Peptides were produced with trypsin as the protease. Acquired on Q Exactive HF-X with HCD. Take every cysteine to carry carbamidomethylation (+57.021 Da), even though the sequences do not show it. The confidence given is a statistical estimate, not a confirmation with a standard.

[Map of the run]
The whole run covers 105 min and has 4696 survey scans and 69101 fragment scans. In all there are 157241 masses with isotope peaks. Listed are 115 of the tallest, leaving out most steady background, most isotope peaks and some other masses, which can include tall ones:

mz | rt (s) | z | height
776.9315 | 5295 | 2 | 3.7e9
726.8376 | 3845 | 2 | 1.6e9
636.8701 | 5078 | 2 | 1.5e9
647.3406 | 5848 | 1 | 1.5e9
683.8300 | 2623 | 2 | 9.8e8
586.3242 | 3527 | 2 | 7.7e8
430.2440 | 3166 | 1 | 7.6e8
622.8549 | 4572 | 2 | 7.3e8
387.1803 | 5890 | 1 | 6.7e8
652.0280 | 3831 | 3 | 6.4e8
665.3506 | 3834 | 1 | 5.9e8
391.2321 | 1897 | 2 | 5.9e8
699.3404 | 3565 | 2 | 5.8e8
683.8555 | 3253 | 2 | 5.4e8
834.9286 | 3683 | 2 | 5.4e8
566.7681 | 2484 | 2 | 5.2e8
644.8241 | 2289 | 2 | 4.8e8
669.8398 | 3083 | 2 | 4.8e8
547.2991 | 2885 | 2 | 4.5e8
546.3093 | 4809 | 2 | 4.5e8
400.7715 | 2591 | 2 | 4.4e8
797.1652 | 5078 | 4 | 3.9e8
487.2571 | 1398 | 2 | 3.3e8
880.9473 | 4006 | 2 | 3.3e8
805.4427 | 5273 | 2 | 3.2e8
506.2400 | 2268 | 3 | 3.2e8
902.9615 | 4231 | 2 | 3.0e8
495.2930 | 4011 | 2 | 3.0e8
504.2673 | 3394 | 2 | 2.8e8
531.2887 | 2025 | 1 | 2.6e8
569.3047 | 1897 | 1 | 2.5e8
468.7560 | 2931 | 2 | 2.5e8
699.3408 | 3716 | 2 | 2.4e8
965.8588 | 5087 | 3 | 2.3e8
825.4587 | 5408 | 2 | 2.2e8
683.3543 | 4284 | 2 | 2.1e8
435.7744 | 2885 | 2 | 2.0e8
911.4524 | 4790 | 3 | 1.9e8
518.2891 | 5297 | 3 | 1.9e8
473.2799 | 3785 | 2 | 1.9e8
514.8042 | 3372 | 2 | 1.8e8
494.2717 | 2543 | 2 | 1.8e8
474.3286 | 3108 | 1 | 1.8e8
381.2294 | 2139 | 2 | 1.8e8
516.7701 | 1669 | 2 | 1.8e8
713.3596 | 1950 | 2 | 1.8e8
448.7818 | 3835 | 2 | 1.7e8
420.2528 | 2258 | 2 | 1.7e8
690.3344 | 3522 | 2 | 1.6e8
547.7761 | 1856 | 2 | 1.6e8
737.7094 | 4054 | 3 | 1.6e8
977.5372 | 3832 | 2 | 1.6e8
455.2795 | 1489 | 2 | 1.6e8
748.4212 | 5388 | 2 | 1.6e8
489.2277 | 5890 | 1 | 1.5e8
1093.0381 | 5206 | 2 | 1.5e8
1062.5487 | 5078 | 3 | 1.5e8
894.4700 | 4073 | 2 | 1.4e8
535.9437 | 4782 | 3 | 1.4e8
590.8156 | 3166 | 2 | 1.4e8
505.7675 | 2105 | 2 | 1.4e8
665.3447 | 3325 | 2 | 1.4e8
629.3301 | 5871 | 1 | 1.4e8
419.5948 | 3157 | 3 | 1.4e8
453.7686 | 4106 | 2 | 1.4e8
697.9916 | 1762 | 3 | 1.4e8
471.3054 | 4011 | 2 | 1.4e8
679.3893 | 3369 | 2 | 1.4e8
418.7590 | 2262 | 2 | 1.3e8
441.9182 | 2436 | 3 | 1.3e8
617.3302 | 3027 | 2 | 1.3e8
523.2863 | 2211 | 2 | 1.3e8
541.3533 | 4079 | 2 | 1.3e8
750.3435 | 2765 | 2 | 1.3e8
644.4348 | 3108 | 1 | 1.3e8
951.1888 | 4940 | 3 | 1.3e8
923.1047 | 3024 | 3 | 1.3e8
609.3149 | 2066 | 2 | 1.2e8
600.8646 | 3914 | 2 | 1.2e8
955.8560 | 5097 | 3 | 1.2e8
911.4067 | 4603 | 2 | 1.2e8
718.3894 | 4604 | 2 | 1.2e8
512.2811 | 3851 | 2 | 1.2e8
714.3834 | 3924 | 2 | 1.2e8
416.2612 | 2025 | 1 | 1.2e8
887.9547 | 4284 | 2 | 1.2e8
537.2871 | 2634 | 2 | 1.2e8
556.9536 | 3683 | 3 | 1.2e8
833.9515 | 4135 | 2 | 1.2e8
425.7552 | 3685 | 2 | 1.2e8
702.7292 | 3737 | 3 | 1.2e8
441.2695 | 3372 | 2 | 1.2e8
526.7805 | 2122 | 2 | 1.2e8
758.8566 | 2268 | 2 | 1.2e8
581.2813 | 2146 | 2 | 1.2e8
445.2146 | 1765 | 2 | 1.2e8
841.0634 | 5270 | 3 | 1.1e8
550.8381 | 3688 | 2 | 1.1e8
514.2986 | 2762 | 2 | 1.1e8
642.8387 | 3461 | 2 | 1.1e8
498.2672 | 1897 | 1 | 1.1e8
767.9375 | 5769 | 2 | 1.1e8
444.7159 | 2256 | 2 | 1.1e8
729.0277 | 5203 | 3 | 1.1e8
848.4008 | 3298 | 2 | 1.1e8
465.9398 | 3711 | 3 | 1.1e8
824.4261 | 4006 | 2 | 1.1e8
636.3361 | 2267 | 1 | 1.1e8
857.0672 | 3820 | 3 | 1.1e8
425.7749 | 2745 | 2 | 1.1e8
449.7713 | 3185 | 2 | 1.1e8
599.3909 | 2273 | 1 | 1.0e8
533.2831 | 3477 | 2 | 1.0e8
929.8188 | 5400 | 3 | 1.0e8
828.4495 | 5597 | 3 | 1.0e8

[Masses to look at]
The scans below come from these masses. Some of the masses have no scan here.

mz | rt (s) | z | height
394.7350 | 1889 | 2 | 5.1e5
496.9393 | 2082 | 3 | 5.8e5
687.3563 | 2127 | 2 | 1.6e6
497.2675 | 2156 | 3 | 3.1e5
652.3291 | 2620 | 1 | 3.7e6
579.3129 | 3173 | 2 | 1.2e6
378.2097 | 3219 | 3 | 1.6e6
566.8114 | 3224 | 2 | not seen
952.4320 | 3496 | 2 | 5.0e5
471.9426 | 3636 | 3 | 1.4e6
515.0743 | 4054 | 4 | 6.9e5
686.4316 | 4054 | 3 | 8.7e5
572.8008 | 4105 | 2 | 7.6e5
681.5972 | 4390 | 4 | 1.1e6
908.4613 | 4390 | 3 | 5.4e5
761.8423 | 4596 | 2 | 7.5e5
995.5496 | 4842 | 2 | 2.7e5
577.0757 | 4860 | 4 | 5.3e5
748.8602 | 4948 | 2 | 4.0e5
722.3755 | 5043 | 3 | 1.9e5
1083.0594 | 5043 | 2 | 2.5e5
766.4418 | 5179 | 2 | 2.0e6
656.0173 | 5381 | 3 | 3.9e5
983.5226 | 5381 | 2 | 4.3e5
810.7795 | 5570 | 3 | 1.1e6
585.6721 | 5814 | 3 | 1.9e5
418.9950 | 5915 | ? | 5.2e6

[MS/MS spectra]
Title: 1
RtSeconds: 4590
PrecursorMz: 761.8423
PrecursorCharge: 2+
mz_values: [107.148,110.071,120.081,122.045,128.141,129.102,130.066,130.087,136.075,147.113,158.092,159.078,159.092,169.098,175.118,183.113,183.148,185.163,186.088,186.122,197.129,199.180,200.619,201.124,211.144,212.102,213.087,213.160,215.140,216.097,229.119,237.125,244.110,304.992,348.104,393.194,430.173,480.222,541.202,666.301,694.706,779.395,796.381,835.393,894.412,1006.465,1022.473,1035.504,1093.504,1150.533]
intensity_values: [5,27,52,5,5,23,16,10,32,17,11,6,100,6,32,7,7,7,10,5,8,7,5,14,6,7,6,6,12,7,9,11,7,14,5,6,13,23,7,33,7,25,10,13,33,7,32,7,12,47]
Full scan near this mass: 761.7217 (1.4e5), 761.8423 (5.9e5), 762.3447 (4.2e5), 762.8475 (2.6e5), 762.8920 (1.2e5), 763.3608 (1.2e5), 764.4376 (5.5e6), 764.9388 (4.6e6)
Fragment annotation: y1 (175.118); y3 (393.194); y4 (480.222); y5 (666.301); y6 (779.395); y7 (894.412); y8 (1022.473); y9 (1093.504); y10 (1150.533); b4 (430.173); y1-NH3 (158.092); a2 (159.078); internal-DI-CO (201.124); internal-DI (229.119); internal-WG (244.110); imm(W) (159.092)
Peptide call: ADWGAQDIWSSMR [99%]

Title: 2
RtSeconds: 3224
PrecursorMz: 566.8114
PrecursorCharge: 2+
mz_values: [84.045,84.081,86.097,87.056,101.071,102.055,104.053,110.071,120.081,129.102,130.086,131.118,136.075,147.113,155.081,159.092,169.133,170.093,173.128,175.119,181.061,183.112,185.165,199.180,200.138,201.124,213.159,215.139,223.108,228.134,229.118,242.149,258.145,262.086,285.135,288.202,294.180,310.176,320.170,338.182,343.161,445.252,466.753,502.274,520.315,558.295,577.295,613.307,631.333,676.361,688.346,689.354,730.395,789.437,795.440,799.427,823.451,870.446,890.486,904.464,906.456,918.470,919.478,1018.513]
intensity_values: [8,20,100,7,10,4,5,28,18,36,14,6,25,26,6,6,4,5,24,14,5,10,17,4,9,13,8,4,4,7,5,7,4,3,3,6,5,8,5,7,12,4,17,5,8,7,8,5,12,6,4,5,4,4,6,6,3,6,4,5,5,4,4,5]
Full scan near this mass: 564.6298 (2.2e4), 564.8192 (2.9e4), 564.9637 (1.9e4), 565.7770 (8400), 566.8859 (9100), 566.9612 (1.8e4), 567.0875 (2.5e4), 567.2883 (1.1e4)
Fragment annotation: y1 (147.113); y2 (310.176); y4 (520.315); y6 (795.440); y7^2 (466.753); b2 (201.124); b3 (338.182); b5 (613.307); b7 (823.451); y1-H2O (129.102); y1-NH3 (130.086); b2-H2O (183.112); b3-H2O (320.170); a2 (173.128); p-NH3^2 (558.295); internal-HF (285.135); imm(Q-NH3) (84.045); imm(K-NH3) (84.081); imm(L/I) (86.097); imm(Q) (101.071); imm(H) (110.071); imm(F) (120.081); imm(Y) (136.075)
Peptide call: SIHFQPLYK [60%]

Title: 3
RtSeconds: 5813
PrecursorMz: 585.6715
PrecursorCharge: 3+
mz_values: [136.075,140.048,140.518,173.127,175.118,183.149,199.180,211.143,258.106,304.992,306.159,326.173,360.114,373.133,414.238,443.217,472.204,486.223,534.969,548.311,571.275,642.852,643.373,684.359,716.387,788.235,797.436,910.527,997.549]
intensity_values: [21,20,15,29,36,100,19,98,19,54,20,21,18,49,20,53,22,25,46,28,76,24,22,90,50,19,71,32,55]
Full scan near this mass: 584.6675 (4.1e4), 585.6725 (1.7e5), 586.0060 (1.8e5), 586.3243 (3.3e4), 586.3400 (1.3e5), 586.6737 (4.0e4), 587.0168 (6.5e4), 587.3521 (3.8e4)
Fragment annotation: y1 (175.118); y2 (306.159); y3 (443.217); y4 (571.275); y5 (684.359); y6 (797.436); y7 (910.527); y8 (997.549); y11^2 (642.852); y12^2 (716.387); b2 (211.143); a2 (183.149)
Peptide call: IPLFSSLSLLLQHMR [99%]

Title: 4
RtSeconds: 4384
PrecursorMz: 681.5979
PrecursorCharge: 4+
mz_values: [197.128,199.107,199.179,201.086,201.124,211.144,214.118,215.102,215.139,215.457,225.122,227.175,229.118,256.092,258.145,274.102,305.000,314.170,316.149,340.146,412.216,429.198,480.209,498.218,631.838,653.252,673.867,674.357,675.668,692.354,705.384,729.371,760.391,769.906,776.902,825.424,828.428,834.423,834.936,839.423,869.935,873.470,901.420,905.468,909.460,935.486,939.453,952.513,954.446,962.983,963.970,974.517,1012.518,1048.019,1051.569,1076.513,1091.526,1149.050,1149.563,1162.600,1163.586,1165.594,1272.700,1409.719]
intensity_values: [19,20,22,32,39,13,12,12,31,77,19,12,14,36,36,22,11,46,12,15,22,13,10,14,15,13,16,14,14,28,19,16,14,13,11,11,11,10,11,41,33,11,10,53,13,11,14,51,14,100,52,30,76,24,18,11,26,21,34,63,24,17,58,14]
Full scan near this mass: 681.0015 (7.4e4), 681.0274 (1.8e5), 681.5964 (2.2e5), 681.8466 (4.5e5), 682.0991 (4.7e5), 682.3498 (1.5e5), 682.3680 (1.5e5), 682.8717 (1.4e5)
Fragment annotation: y11 (1272.700); y12^2 (705.384); y13^2 (769.906); y14^2 (834.423); y15^2 (869.935); y16^2 (905.468); y17^2 (962.983); y18^2 (1012.518); y19^2 (1048.019); y20^2 (1091.526); y21^2 (1149.050); b3 (314.170); b18^2 (939.453); y14-H2O^2 (825.424); internal-DSA-H2O (256.092); internal-SAV (258.145); internal-DSA (274.102); internal-LDS (316.149); internal-AELD (429.198)
Peptide call: IAELDSAVDAAEEHPDLTSLKEELK [99%]

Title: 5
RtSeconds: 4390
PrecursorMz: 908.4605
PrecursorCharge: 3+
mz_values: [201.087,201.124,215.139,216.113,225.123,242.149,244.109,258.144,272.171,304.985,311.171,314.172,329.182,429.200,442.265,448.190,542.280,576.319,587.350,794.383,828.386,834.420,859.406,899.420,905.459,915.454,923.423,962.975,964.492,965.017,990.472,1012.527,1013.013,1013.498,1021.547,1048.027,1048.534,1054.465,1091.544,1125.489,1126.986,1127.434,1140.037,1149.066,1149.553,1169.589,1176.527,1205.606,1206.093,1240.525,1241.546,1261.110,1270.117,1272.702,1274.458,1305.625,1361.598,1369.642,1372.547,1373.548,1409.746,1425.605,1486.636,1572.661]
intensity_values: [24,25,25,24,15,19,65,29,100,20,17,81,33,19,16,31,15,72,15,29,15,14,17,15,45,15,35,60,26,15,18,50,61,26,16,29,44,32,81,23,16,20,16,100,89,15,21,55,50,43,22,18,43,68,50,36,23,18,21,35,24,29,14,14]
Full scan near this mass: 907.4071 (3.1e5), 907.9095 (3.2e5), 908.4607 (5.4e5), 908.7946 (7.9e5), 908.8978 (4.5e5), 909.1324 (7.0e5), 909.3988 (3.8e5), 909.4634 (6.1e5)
The same neutral mass as scan 4, at another charge and at about the same time. The peaks in common include scan 4's y11, y14^2, y16^2, y17^2, y18^2, y19^2, y20^2 and y21^2.
Fragment annotation: y11 (1272.702); y12 (1409.746); y14^2 (834.420); y16^2 (905.459); y17^2 (962.975); y18^2 (1012.527); y19^2 (1048.027); y20^2 (1091.544); y21^2 (1149.066); y22^2 (1205.606); y23^2 (1270.117); y24^2 (1305.625); b3 (314.172); b5 (542.280); y21-H2O^2 (1140.037); y23-H2O^2 (1261.110); internal-SAV (258.144); y19^2+i (1048.534)
Peptide call: IAELDSAVDAAEEHPDLTSLKEELK [99%]

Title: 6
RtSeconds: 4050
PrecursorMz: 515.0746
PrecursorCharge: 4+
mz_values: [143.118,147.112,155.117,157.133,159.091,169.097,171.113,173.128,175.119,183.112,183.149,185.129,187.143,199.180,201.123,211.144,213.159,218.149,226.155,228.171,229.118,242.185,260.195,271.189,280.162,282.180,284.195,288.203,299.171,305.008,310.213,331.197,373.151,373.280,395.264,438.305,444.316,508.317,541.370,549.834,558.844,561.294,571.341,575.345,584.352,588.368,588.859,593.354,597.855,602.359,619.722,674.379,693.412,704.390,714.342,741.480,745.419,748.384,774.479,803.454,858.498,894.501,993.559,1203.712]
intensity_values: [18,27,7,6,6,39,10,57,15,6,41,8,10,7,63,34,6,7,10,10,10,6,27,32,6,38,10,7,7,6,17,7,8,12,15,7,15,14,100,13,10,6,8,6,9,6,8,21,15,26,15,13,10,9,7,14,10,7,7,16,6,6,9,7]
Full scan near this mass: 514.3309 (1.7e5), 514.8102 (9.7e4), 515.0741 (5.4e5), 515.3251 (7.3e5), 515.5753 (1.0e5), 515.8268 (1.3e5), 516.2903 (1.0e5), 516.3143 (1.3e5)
Fragment annotation: y1 (147.112); y2 (260.195); y3 (373.280); y3^2 (187.143); y4 (444.316); y5 (541.370); y5^2 (271.189); y7 (741.480); y12^2 (597.855); y15^2 (774.479); y18^3 (619.722); b2 (201.123); y2-H2O (242.185); b2-H2O (183.112); b3-H2O (280.162); b14-H2O^2 (693.412); a2 (173.128); internal-AI-CO (157.133); internal-PA (169.097); internal-PL-CO (183.149); internal-AI (185.129); internal-PL (211.144); internal-LV (213.159); internal-KP (226.155); internal-VK (228.171); internal-IPA (282.180); internal-PLV (310.213); internal-IPAI (395.264); internal-PLVK (438.305)
Peptide call: VTPLVKPKPPSATSIPAILK [90%]

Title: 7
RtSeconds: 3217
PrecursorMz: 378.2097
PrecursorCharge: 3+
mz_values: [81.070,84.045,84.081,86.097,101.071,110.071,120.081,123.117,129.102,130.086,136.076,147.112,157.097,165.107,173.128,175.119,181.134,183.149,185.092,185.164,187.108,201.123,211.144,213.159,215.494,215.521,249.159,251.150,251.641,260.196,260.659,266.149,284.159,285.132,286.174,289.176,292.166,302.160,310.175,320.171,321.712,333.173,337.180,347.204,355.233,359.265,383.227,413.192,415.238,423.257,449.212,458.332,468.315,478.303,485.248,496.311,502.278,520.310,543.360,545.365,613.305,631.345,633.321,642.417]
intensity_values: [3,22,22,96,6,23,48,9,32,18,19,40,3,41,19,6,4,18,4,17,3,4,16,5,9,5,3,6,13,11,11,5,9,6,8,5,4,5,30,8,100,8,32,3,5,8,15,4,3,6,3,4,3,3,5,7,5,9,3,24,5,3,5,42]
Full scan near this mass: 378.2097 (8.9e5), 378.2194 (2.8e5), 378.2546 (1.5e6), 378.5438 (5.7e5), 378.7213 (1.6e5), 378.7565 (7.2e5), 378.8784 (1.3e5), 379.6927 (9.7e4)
Fragment annotation: y1 (147.112); y2 (310.175); y3 (423.257); y4 (520.310); y4^2 (260.659); b2 (201.123); b4 (485.248); b5 (613.305); y1-H2O (129.102); y1-NH3 (130.086); y2-H2O (292.166); y5-NH3 (631.345); b3-H2O (320.171); a2 (173.128); internal-HFQ (413.192); imm(Q-NH3) (84.045); imm(K-NH3) (84.081); imm(L/I) (86.097); imm(Q) (101.071); imm(H) (110.071); imm(F) (120.081); imm(Y) (136.076)
Peptide call: SIHFQPLYK [95%]

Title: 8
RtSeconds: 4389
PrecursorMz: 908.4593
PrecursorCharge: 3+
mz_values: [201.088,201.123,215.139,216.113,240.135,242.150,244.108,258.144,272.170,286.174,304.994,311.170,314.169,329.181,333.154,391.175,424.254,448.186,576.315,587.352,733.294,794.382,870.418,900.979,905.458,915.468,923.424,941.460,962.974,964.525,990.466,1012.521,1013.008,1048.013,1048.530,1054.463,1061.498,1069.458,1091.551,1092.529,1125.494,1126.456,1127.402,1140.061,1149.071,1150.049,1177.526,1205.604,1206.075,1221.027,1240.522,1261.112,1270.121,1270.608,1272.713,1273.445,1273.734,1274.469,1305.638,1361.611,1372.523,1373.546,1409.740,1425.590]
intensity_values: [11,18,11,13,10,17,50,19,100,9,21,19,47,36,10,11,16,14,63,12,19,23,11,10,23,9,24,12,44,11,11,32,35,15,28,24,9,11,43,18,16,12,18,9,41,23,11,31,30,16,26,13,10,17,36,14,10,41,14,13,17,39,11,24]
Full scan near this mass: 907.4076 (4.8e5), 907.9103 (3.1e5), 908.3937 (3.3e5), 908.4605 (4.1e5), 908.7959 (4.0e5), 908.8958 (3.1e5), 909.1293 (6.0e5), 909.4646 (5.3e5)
Same precursor as scan 5 and at about the same time. Shared peaks include that scan's y17^2, y18^2, y19^2, y20^2, y21^2, y22^2, y23^2 and y24^2.
Fragment annotation: y11 (1272.713); y12 (1409.740); y16^2 (905.458); y17^2 (962.974); y18^2 (1012.521); y19^2 (1048.013); y20^2 (1091.551); y21^2 (1149.071); y22^2 (1205.604); y23^2 (1270.121); y24^2 (1305.638); b3 (314.169); y21-H2O^2 (1140.061); y23-H2O^2 (1261.112); a3 (286.174); internal-SAV-H2O (240.135); internal-SAV (258.144)
Peptide call: IAELDSAVDAAEEHPDLTSLKEELK [90%]

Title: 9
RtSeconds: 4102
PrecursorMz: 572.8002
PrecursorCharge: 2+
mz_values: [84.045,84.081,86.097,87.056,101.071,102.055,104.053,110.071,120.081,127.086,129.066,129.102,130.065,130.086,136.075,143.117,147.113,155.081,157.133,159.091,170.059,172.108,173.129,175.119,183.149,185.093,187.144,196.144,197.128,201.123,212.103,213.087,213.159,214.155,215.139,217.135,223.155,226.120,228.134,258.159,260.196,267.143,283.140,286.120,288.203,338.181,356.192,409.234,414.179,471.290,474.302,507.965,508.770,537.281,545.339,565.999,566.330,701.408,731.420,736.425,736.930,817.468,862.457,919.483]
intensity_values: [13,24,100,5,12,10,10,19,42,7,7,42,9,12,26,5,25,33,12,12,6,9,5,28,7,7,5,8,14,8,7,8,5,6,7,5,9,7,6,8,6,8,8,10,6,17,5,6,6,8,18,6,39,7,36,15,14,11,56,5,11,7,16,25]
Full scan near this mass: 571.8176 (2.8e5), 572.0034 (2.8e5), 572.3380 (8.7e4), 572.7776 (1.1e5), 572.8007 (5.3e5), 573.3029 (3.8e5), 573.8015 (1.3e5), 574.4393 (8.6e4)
Fragment annotation: y1 (175.119); y2 (288.203); y4 (474.302); y5 (545.339); y6 (731.420); y7 (862.457); y8 (919.483); y9^2 (508.770); y10^2 (537.281); b2 (129.066); b3 (226.120); b4 (283.140); b5 (414.179); a2 (101.071); internal-GP-CO (127.086); internal-GP (155.081); internal-GPG (212.103); internal-VI (213.159); internal-PGM (286.120); imm(L/I) (86.097); imm(M) (104.053); imm(W) (159.091)
Peptide call: AGPGMWASVIR [99%]

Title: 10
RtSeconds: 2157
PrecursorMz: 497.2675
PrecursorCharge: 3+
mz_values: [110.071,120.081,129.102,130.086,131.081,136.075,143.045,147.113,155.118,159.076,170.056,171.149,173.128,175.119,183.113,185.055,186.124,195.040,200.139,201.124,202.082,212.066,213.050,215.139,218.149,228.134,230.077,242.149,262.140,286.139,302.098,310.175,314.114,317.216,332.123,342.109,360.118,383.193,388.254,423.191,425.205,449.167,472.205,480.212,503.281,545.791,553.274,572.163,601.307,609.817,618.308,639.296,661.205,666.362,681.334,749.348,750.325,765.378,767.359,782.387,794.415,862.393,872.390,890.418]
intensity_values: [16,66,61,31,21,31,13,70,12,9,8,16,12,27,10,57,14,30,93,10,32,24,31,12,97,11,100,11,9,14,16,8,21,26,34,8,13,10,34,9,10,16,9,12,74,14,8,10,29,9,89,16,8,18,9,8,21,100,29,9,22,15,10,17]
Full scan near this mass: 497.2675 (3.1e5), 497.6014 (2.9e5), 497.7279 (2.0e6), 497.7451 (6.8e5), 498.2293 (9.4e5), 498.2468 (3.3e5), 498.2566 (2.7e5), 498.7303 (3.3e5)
Fragment annotation: y1 (175.119); y9^2 (545.791); y10^2 (609.817); y11^2 (666.362); b2 (159.076); b8 (890.418); y10-NH3^2 (601.307); b4-NH3 (383.193); a2 (131.081); imm(H) (110.071)
Peptide call: SALQSHQ[+0.9840]HALQIR [30%] / GTLQSNLARVESSK [10%] / SALQSHQHALQ[+0.9840]IR [10%]

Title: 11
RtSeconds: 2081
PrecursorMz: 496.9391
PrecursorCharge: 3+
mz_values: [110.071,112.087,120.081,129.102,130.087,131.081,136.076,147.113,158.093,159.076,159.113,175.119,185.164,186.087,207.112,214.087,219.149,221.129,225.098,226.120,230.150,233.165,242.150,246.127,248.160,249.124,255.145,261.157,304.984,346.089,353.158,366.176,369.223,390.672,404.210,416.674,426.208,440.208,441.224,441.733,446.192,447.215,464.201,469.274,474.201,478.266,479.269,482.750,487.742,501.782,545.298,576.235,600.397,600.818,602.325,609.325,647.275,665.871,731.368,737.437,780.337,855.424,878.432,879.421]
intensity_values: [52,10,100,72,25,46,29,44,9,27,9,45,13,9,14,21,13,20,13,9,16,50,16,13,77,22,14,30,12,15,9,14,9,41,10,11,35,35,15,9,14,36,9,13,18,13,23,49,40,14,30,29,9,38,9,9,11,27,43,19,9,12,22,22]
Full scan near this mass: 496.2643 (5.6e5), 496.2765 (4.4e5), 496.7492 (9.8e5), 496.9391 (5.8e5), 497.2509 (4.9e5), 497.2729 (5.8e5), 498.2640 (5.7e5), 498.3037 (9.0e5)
Fragment annotation: y1 (175.119); y6 (737.437); y6^2 (369.223); y8^2 (501.782); y9^2 (545.298); y10^2 (609.325); y11^2 (665.871); b2 (159.076); y1-NH3 (158.093); y10-NH3^2 (600.818); a2 (131.081); internal-QSH (353.158); imm(H) (110.071); imm(R-NH3) (112.087)
Peptide call: SALQSHQHALQIR [99%]

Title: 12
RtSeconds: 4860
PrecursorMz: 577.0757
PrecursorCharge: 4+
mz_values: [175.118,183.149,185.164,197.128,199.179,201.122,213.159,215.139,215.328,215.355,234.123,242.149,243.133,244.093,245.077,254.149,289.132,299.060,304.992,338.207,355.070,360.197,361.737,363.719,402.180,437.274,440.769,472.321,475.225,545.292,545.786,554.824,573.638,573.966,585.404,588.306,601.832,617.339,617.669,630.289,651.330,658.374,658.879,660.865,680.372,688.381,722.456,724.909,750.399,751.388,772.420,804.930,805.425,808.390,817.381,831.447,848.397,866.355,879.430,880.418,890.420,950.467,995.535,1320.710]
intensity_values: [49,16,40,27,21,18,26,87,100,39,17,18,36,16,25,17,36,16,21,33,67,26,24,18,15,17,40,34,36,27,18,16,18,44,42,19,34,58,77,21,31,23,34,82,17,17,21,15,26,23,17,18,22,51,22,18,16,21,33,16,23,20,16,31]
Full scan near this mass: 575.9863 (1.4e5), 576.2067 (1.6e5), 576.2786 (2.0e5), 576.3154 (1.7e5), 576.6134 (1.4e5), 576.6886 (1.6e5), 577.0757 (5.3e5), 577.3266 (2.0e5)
Fragment annotation: y1 (175.118); y4 (472.321); y5 (585.404); y6 (722.456); y6^2 (361.737); y8^2 (440.769); y10^2 (554.824); y12 (1320.710); y12^2 (660.865); y13^2 (724.909); y14^2 (804.930); y16^3 (617.339); b2 (243.133); b15^3 (573.966); b3-H2O (338.207); b4-H2O (437.274); a2 (215.139); internal-LQC (402.180); y16^3+i (617.669)
Peptide call: ELLVLQCKPDLDGTHLLLAR selected as M+1 [99%]

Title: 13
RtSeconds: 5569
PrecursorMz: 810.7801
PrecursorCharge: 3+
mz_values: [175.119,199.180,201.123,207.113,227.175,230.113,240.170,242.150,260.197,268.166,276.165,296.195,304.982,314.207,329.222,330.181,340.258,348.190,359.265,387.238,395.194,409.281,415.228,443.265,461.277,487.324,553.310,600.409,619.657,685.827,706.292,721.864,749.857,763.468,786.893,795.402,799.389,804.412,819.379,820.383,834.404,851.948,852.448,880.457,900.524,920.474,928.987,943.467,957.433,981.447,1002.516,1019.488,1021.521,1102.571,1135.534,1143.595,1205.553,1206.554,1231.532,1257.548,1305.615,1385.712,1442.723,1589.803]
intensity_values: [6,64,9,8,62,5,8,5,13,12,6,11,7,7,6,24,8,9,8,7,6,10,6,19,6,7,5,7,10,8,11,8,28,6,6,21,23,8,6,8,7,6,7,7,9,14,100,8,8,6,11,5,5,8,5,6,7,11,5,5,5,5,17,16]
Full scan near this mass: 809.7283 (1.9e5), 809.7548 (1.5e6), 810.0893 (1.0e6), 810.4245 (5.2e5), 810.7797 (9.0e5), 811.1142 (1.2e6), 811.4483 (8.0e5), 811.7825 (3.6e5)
Fragment annotation: y2 (260.197); y3 (359.265); y4 (487.324); y5 (600.409); y6 (763.468); y7 (900.524); y9 (1143.595); y11 (1385.712); y12 (1442.723); y12^2 (721.864); y13 (1589.803); y13^2 (795.402); y14^2 (851.948); y15^2 (880.457); y16^2 (928.987); y17^2 (1002.516); y19^2 (1102.571); b2 (227.175); b3 (340.258); y13-NH3^2 (786.893); y16-NH3^2 (920.474); b4-H2O (409.281); a2 (199.180); internal-LS (201.123); internal-LQ (242.150); internal-PGI (268.166); internal-LLS-H2O (296.195); internal-LLS (314.207); internal-LSF-H2O (330.181); internal-LSF (348.190); internal-LLSF (461.277); y14^2+i (852.448)
Peptide call: ILLSFPGIFGNQQDHYLQVIK [99%]

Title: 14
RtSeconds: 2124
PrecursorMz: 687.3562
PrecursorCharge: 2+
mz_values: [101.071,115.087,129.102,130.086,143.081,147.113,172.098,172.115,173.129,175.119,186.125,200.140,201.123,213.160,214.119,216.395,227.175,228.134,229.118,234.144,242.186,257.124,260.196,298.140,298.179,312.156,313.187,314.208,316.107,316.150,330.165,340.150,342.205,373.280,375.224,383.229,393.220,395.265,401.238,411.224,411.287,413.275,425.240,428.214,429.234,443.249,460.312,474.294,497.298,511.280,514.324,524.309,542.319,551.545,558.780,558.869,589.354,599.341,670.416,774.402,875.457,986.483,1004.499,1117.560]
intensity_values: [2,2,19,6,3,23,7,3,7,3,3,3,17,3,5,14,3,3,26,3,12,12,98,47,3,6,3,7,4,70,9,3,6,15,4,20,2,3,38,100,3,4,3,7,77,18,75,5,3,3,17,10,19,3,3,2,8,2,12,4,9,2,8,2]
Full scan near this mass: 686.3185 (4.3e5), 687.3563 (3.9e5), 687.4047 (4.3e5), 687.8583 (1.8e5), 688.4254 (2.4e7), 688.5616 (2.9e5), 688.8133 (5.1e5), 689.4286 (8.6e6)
Fragment annotation: y1 (147.113); y2 (234.144); y8 (875.457); y9 (1004.499); b2 (143.081); b3 (257.124); y1-H2O (129.102); y1-NH3 (130.086); y9-H2O (986.483); a2 (115.087); imm(Q) (101.071)
Peptide call: AANLETANQNISK [80%]

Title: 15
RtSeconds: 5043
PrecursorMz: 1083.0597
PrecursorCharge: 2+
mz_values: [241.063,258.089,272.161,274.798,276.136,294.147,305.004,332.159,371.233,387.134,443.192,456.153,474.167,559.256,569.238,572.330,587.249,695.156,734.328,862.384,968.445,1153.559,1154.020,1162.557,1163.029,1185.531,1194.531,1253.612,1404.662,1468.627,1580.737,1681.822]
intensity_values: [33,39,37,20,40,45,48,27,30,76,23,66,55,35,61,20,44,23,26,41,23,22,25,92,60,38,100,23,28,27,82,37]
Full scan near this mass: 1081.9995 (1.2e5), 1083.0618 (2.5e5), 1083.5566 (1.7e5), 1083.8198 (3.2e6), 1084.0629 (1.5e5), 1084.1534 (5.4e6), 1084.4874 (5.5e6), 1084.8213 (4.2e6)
Fragment annotation: y11 (1253.612); y14 (1580.737); y15 (1681.822); b3 (272.161); b4 (371.233)
Peptide call: SLAVLTPTEFISSSNDNTIR [85%]

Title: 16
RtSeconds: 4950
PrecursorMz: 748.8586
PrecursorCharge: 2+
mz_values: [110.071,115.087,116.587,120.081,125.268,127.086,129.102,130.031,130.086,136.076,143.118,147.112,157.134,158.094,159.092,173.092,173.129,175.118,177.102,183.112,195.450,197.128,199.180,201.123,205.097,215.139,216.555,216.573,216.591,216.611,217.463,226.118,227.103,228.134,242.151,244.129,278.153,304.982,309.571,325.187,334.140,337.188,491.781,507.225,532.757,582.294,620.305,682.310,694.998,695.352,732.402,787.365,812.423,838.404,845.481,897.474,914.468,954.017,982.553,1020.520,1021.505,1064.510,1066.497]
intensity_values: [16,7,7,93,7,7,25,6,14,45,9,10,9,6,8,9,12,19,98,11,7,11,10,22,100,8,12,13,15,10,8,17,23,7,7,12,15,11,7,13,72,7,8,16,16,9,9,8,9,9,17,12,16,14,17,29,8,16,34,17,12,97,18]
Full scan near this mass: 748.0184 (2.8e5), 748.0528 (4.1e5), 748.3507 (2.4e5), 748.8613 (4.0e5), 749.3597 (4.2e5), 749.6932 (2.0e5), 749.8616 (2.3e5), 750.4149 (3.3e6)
Fragment annotation: y1 (147.112); y2 (278.153); y4 (507.225); y5 (620.305); y7 (838.404); y9 (1064.510); y9^2 (532.757); y10^2 (582.294); b2 (205.097); b3 (334.140); y1-H2O (129.102); y1-NH3 (130.086); a2 (177.102); internal-VP (197.128); internal-PE (227.103); internal-LN (228.134); imm(F) (120.081)
Peptide call: GFEVPEFALNDMK [99%]

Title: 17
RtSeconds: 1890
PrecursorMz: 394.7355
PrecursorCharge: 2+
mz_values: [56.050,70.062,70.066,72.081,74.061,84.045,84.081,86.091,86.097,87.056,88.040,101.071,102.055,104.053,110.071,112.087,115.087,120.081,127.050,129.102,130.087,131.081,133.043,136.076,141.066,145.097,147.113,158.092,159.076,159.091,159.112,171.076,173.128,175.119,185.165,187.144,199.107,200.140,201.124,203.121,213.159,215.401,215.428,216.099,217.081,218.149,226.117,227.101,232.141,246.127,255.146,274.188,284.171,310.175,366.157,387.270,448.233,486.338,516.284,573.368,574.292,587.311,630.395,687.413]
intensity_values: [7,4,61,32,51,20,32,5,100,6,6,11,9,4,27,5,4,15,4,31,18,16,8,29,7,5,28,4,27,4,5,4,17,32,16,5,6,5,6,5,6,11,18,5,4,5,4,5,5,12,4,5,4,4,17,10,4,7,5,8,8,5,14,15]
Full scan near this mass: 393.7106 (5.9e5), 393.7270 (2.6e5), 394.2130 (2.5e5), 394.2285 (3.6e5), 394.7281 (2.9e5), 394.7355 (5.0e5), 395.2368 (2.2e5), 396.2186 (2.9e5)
Fragment annotation: y1 (175.119); y2 (274.188); y3 (387.270); y4 (486.338); y5 (573.368); y6 (630.395); y7 (687.413); b2 (159.076); b3 (216.099); y1-NH3 (158.092); b2-H2O (141.066); a1 (74.061); a2 (131.081); imm(V) (72.081); imm(L/I) (86.097); imm(R-NH3) (112.087)
Peptide call: TGGSVLVR [99%]

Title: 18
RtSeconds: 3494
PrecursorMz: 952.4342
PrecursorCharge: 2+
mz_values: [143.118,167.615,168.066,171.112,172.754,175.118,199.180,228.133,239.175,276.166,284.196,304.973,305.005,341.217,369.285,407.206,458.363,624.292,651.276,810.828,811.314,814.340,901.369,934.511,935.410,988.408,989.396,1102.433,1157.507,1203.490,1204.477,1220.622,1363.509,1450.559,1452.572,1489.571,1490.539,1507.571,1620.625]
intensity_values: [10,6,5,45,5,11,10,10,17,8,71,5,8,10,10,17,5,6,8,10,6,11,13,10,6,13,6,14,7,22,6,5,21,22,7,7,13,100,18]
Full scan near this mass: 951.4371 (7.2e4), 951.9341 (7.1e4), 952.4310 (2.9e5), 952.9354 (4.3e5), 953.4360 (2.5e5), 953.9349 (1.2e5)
Fragment annotation: y1 (175.118); y2 (276.166); y3 (407.206); y5 (651.276); y6 (814.340); y7 (901.369); y8 (988.408); y9 (1102.433); y10 (1203.490); y11 (1363.509); y12 (1450.559); y13 (1507.571); y14^2 (810.828); b2 (171.112); b3 (284.196); y13-H2O (1489.571); y13-NH3 (1490.539); a2 (143.118)
Peptide call: VALIGSCTNSSYEDMTR [99%]

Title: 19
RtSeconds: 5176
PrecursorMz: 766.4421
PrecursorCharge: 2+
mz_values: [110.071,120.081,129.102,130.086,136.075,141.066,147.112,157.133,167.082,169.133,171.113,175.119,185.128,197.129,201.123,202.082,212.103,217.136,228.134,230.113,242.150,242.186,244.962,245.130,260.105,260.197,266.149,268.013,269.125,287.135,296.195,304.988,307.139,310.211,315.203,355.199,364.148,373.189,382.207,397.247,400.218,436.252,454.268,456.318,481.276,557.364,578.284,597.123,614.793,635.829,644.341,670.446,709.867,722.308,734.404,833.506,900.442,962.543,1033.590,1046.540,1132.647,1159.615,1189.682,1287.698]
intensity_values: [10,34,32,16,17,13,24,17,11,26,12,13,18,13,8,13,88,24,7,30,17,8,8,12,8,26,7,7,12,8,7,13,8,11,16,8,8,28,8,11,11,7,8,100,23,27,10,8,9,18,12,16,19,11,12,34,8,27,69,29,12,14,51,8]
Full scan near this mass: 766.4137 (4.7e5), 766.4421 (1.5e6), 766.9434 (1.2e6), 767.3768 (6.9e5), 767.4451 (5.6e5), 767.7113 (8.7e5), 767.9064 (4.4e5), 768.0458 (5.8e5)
Fragment annotation: y1 (147.112); y2 (260.197); y4 (456.318); y5 (557.364); y6 (670.446); y7 (833.506); y8 (962.543); y9 (1033.590); y10 (1132.647); y11 (1189.682); b3 (230.113); b5 (400.218); y1-H2O (129.102); y1-NH3 (130.086); y2-H2O (242.186); b2-H2O (141.066); b3-H2O (212.103); b5-H2O (382.207); b6-H2O (481.276); internal-AL-CO (157.133); internal-PV-CO (169.133); internal-LG (171.113); internal-AL (185.128); internal-PV (197.129); internal-GVA (228.134); internal-ALG (242.150); internal-PVL (310.211); internal-AEY (364.148); imm(Y) (136.075)
Peptide call: GTALGVAEYLTPVLK [99%]

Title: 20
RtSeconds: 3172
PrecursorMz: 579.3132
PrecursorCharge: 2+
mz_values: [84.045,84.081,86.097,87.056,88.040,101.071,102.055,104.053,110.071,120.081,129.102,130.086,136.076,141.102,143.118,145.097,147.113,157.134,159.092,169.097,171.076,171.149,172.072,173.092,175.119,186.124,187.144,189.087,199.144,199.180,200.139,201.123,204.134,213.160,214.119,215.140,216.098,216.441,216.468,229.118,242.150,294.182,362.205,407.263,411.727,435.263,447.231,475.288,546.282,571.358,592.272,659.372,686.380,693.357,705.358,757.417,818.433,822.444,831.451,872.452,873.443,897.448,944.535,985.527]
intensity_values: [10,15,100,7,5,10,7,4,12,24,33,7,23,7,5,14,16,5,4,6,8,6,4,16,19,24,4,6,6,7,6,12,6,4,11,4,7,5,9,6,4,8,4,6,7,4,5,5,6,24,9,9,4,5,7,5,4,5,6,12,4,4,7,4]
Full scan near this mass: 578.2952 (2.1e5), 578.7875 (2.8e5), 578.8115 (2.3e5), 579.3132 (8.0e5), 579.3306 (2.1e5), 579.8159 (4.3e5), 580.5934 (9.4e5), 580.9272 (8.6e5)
Fragment annotation: y1 (175.119); y5 (571.358); y6 (686.380); y7 (757.417); y8 (872.452); y9 (985.527); b2 (173.092); a2 (145.097); imm(L/I) (86.097); imm(D) (88.040)
Peptide call: TAIDADPISVR [99%]

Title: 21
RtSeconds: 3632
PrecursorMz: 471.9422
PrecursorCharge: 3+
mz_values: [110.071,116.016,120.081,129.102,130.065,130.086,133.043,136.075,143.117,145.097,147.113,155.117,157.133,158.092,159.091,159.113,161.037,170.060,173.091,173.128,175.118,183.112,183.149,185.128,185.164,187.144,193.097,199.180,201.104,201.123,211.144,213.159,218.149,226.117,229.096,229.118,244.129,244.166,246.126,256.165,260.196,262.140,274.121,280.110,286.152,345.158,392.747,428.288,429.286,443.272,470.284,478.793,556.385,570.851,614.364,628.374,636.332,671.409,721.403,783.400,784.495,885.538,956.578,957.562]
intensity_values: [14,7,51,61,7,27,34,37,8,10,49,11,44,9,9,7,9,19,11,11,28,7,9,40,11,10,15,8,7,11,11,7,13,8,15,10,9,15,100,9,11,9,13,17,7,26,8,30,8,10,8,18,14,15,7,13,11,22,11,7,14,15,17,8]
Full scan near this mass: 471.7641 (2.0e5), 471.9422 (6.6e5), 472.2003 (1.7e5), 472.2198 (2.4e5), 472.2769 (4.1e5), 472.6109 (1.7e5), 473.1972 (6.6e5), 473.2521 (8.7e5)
Fragment annotation: y1 (147.113); y2 (218.149); y4 (428.288); y5 (556.385); y6 (671.409); y7 (784.495); y7^2 (392.747); y8 (885.538); y8^2 (443.272); y9 (956.578); y9^2 (478.793); y11^2 (570.851); b2 (274.121); b3 (345.158); y1-H2O (129.102); y1-NH3 (130.086); y2-NH3 (201.123); y9-NH3^2 (470.284); a1 (133.043); a2 (246.126); internal-AT-CO (145.097); internal-LA-CO (157.133); internal-AT (173.091); internal-PL-CO (183.149); internal-LA (185.128); internal-PL (211.144); internal-ID (229.118); internal-DK (244.129); internal-ALA (256.165)
Peptide call: CLALATIDKPLAK [99%]

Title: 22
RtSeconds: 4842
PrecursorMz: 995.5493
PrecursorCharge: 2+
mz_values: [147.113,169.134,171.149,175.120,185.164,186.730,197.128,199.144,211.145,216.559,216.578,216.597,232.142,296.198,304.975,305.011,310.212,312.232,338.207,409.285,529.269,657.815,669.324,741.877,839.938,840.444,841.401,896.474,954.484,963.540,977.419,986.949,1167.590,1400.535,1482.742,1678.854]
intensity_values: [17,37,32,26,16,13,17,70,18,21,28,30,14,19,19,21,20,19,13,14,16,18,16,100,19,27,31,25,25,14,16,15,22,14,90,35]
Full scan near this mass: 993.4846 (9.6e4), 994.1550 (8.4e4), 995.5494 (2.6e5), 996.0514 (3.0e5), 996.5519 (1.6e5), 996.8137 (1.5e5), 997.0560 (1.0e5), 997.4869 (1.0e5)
Fragment annotation: y1 (147.113); y9 (841.401); y10 (954.484); y12 (1167.590); y15 (1482.742); y15^2 (741.877); y17 (1678.854); y17^2 (839.938); y18^2 (896.474); b2 (199.144); b3 (312.232); b4 (409.285); a2 (171.149); internal-PV-CO (169.134); internal-PV (197.128); internal-LP (211.145); internal-VLP (310.212); y17^2+i (840.444)
Peptide call: VVLPVPAFNVINGGSHAGNK [90%]

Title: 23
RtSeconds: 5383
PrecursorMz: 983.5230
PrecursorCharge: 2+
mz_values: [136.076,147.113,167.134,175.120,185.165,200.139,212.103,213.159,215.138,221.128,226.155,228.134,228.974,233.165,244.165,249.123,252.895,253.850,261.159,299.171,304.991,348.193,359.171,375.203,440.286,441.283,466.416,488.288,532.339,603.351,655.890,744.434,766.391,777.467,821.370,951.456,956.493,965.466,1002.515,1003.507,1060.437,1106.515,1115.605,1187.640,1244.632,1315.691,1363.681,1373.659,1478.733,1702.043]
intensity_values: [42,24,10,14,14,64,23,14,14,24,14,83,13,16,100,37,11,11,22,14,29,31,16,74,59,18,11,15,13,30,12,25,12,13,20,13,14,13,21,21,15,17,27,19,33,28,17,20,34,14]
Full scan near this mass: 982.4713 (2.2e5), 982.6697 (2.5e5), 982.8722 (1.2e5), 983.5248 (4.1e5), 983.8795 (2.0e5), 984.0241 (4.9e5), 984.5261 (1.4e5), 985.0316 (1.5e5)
Fragment annotation: y1 (147.113); y2 (244.165); y4 (440.286); y5 (603.351); y9 (1002.515); y10 (1115.605); y11 (1244.632); y12 (1315.691); y13 (1478.733); b2 (228.134); b3 (375.203); b4 (488.288); b12 (1363.681); y2-H2O (226.155); a2 (200.139); internal-LF-CO (233.165); internal-LF (261.159); internal-LYA (348.193); imm(Y) (136.076)
Peptide call: NLFLYAEIDGNLYPVPK [99%]

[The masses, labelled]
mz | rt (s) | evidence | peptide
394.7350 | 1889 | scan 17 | TGGSVLVR
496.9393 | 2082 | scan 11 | SALQSHQHALQIR
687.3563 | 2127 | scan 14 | AANLETANQNISK (uncertain)
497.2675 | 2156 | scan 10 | SALQSHQ[+0.9840]HALQIR (only a guess)
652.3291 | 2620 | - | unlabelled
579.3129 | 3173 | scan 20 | TAIDADPISVR
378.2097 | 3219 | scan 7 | SIHFQPLYK
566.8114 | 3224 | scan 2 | SIHFQPLYK (uncertain)
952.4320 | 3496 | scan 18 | VALIGSCTNSSYEDMTR
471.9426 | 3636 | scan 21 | CLALATIDKPLAK
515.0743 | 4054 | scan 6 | VTPLVKPKPPSATSIPAILK
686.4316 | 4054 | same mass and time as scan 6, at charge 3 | VTPLVKPKPPSATSIPAILK
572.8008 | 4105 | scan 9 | AGPGMWASVIR
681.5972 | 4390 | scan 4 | IAELDSAVDAAEEHPDLTSLKEELK
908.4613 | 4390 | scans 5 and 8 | IAELDSAVDAAEEHPDLTSLKEELK
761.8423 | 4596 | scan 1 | ADWGAQDIWSSMR
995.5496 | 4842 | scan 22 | VVLPVPAFNVINGGSHAGNK
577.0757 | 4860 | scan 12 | ELLVLQCKPDLDGTHLLLAR selected as M+1
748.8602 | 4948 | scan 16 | GFEVPEFALNDMK
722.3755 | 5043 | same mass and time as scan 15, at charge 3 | SLAVLTPTEFISSSNDNTIR
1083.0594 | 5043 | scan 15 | SLAVLTPTEFISSSNDNTIR
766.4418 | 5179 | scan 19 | GTALGVAEYLTPVLK
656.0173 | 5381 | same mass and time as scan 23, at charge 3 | NLFLYAEIDGNLYPVPK
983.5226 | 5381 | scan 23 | NLFLYAEIDGNLYPVPK
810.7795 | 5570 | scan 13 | ILLSFPGIFGNQQDHYLQVIK
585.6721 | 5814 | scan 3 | IPLFSSLSLLLQHMR
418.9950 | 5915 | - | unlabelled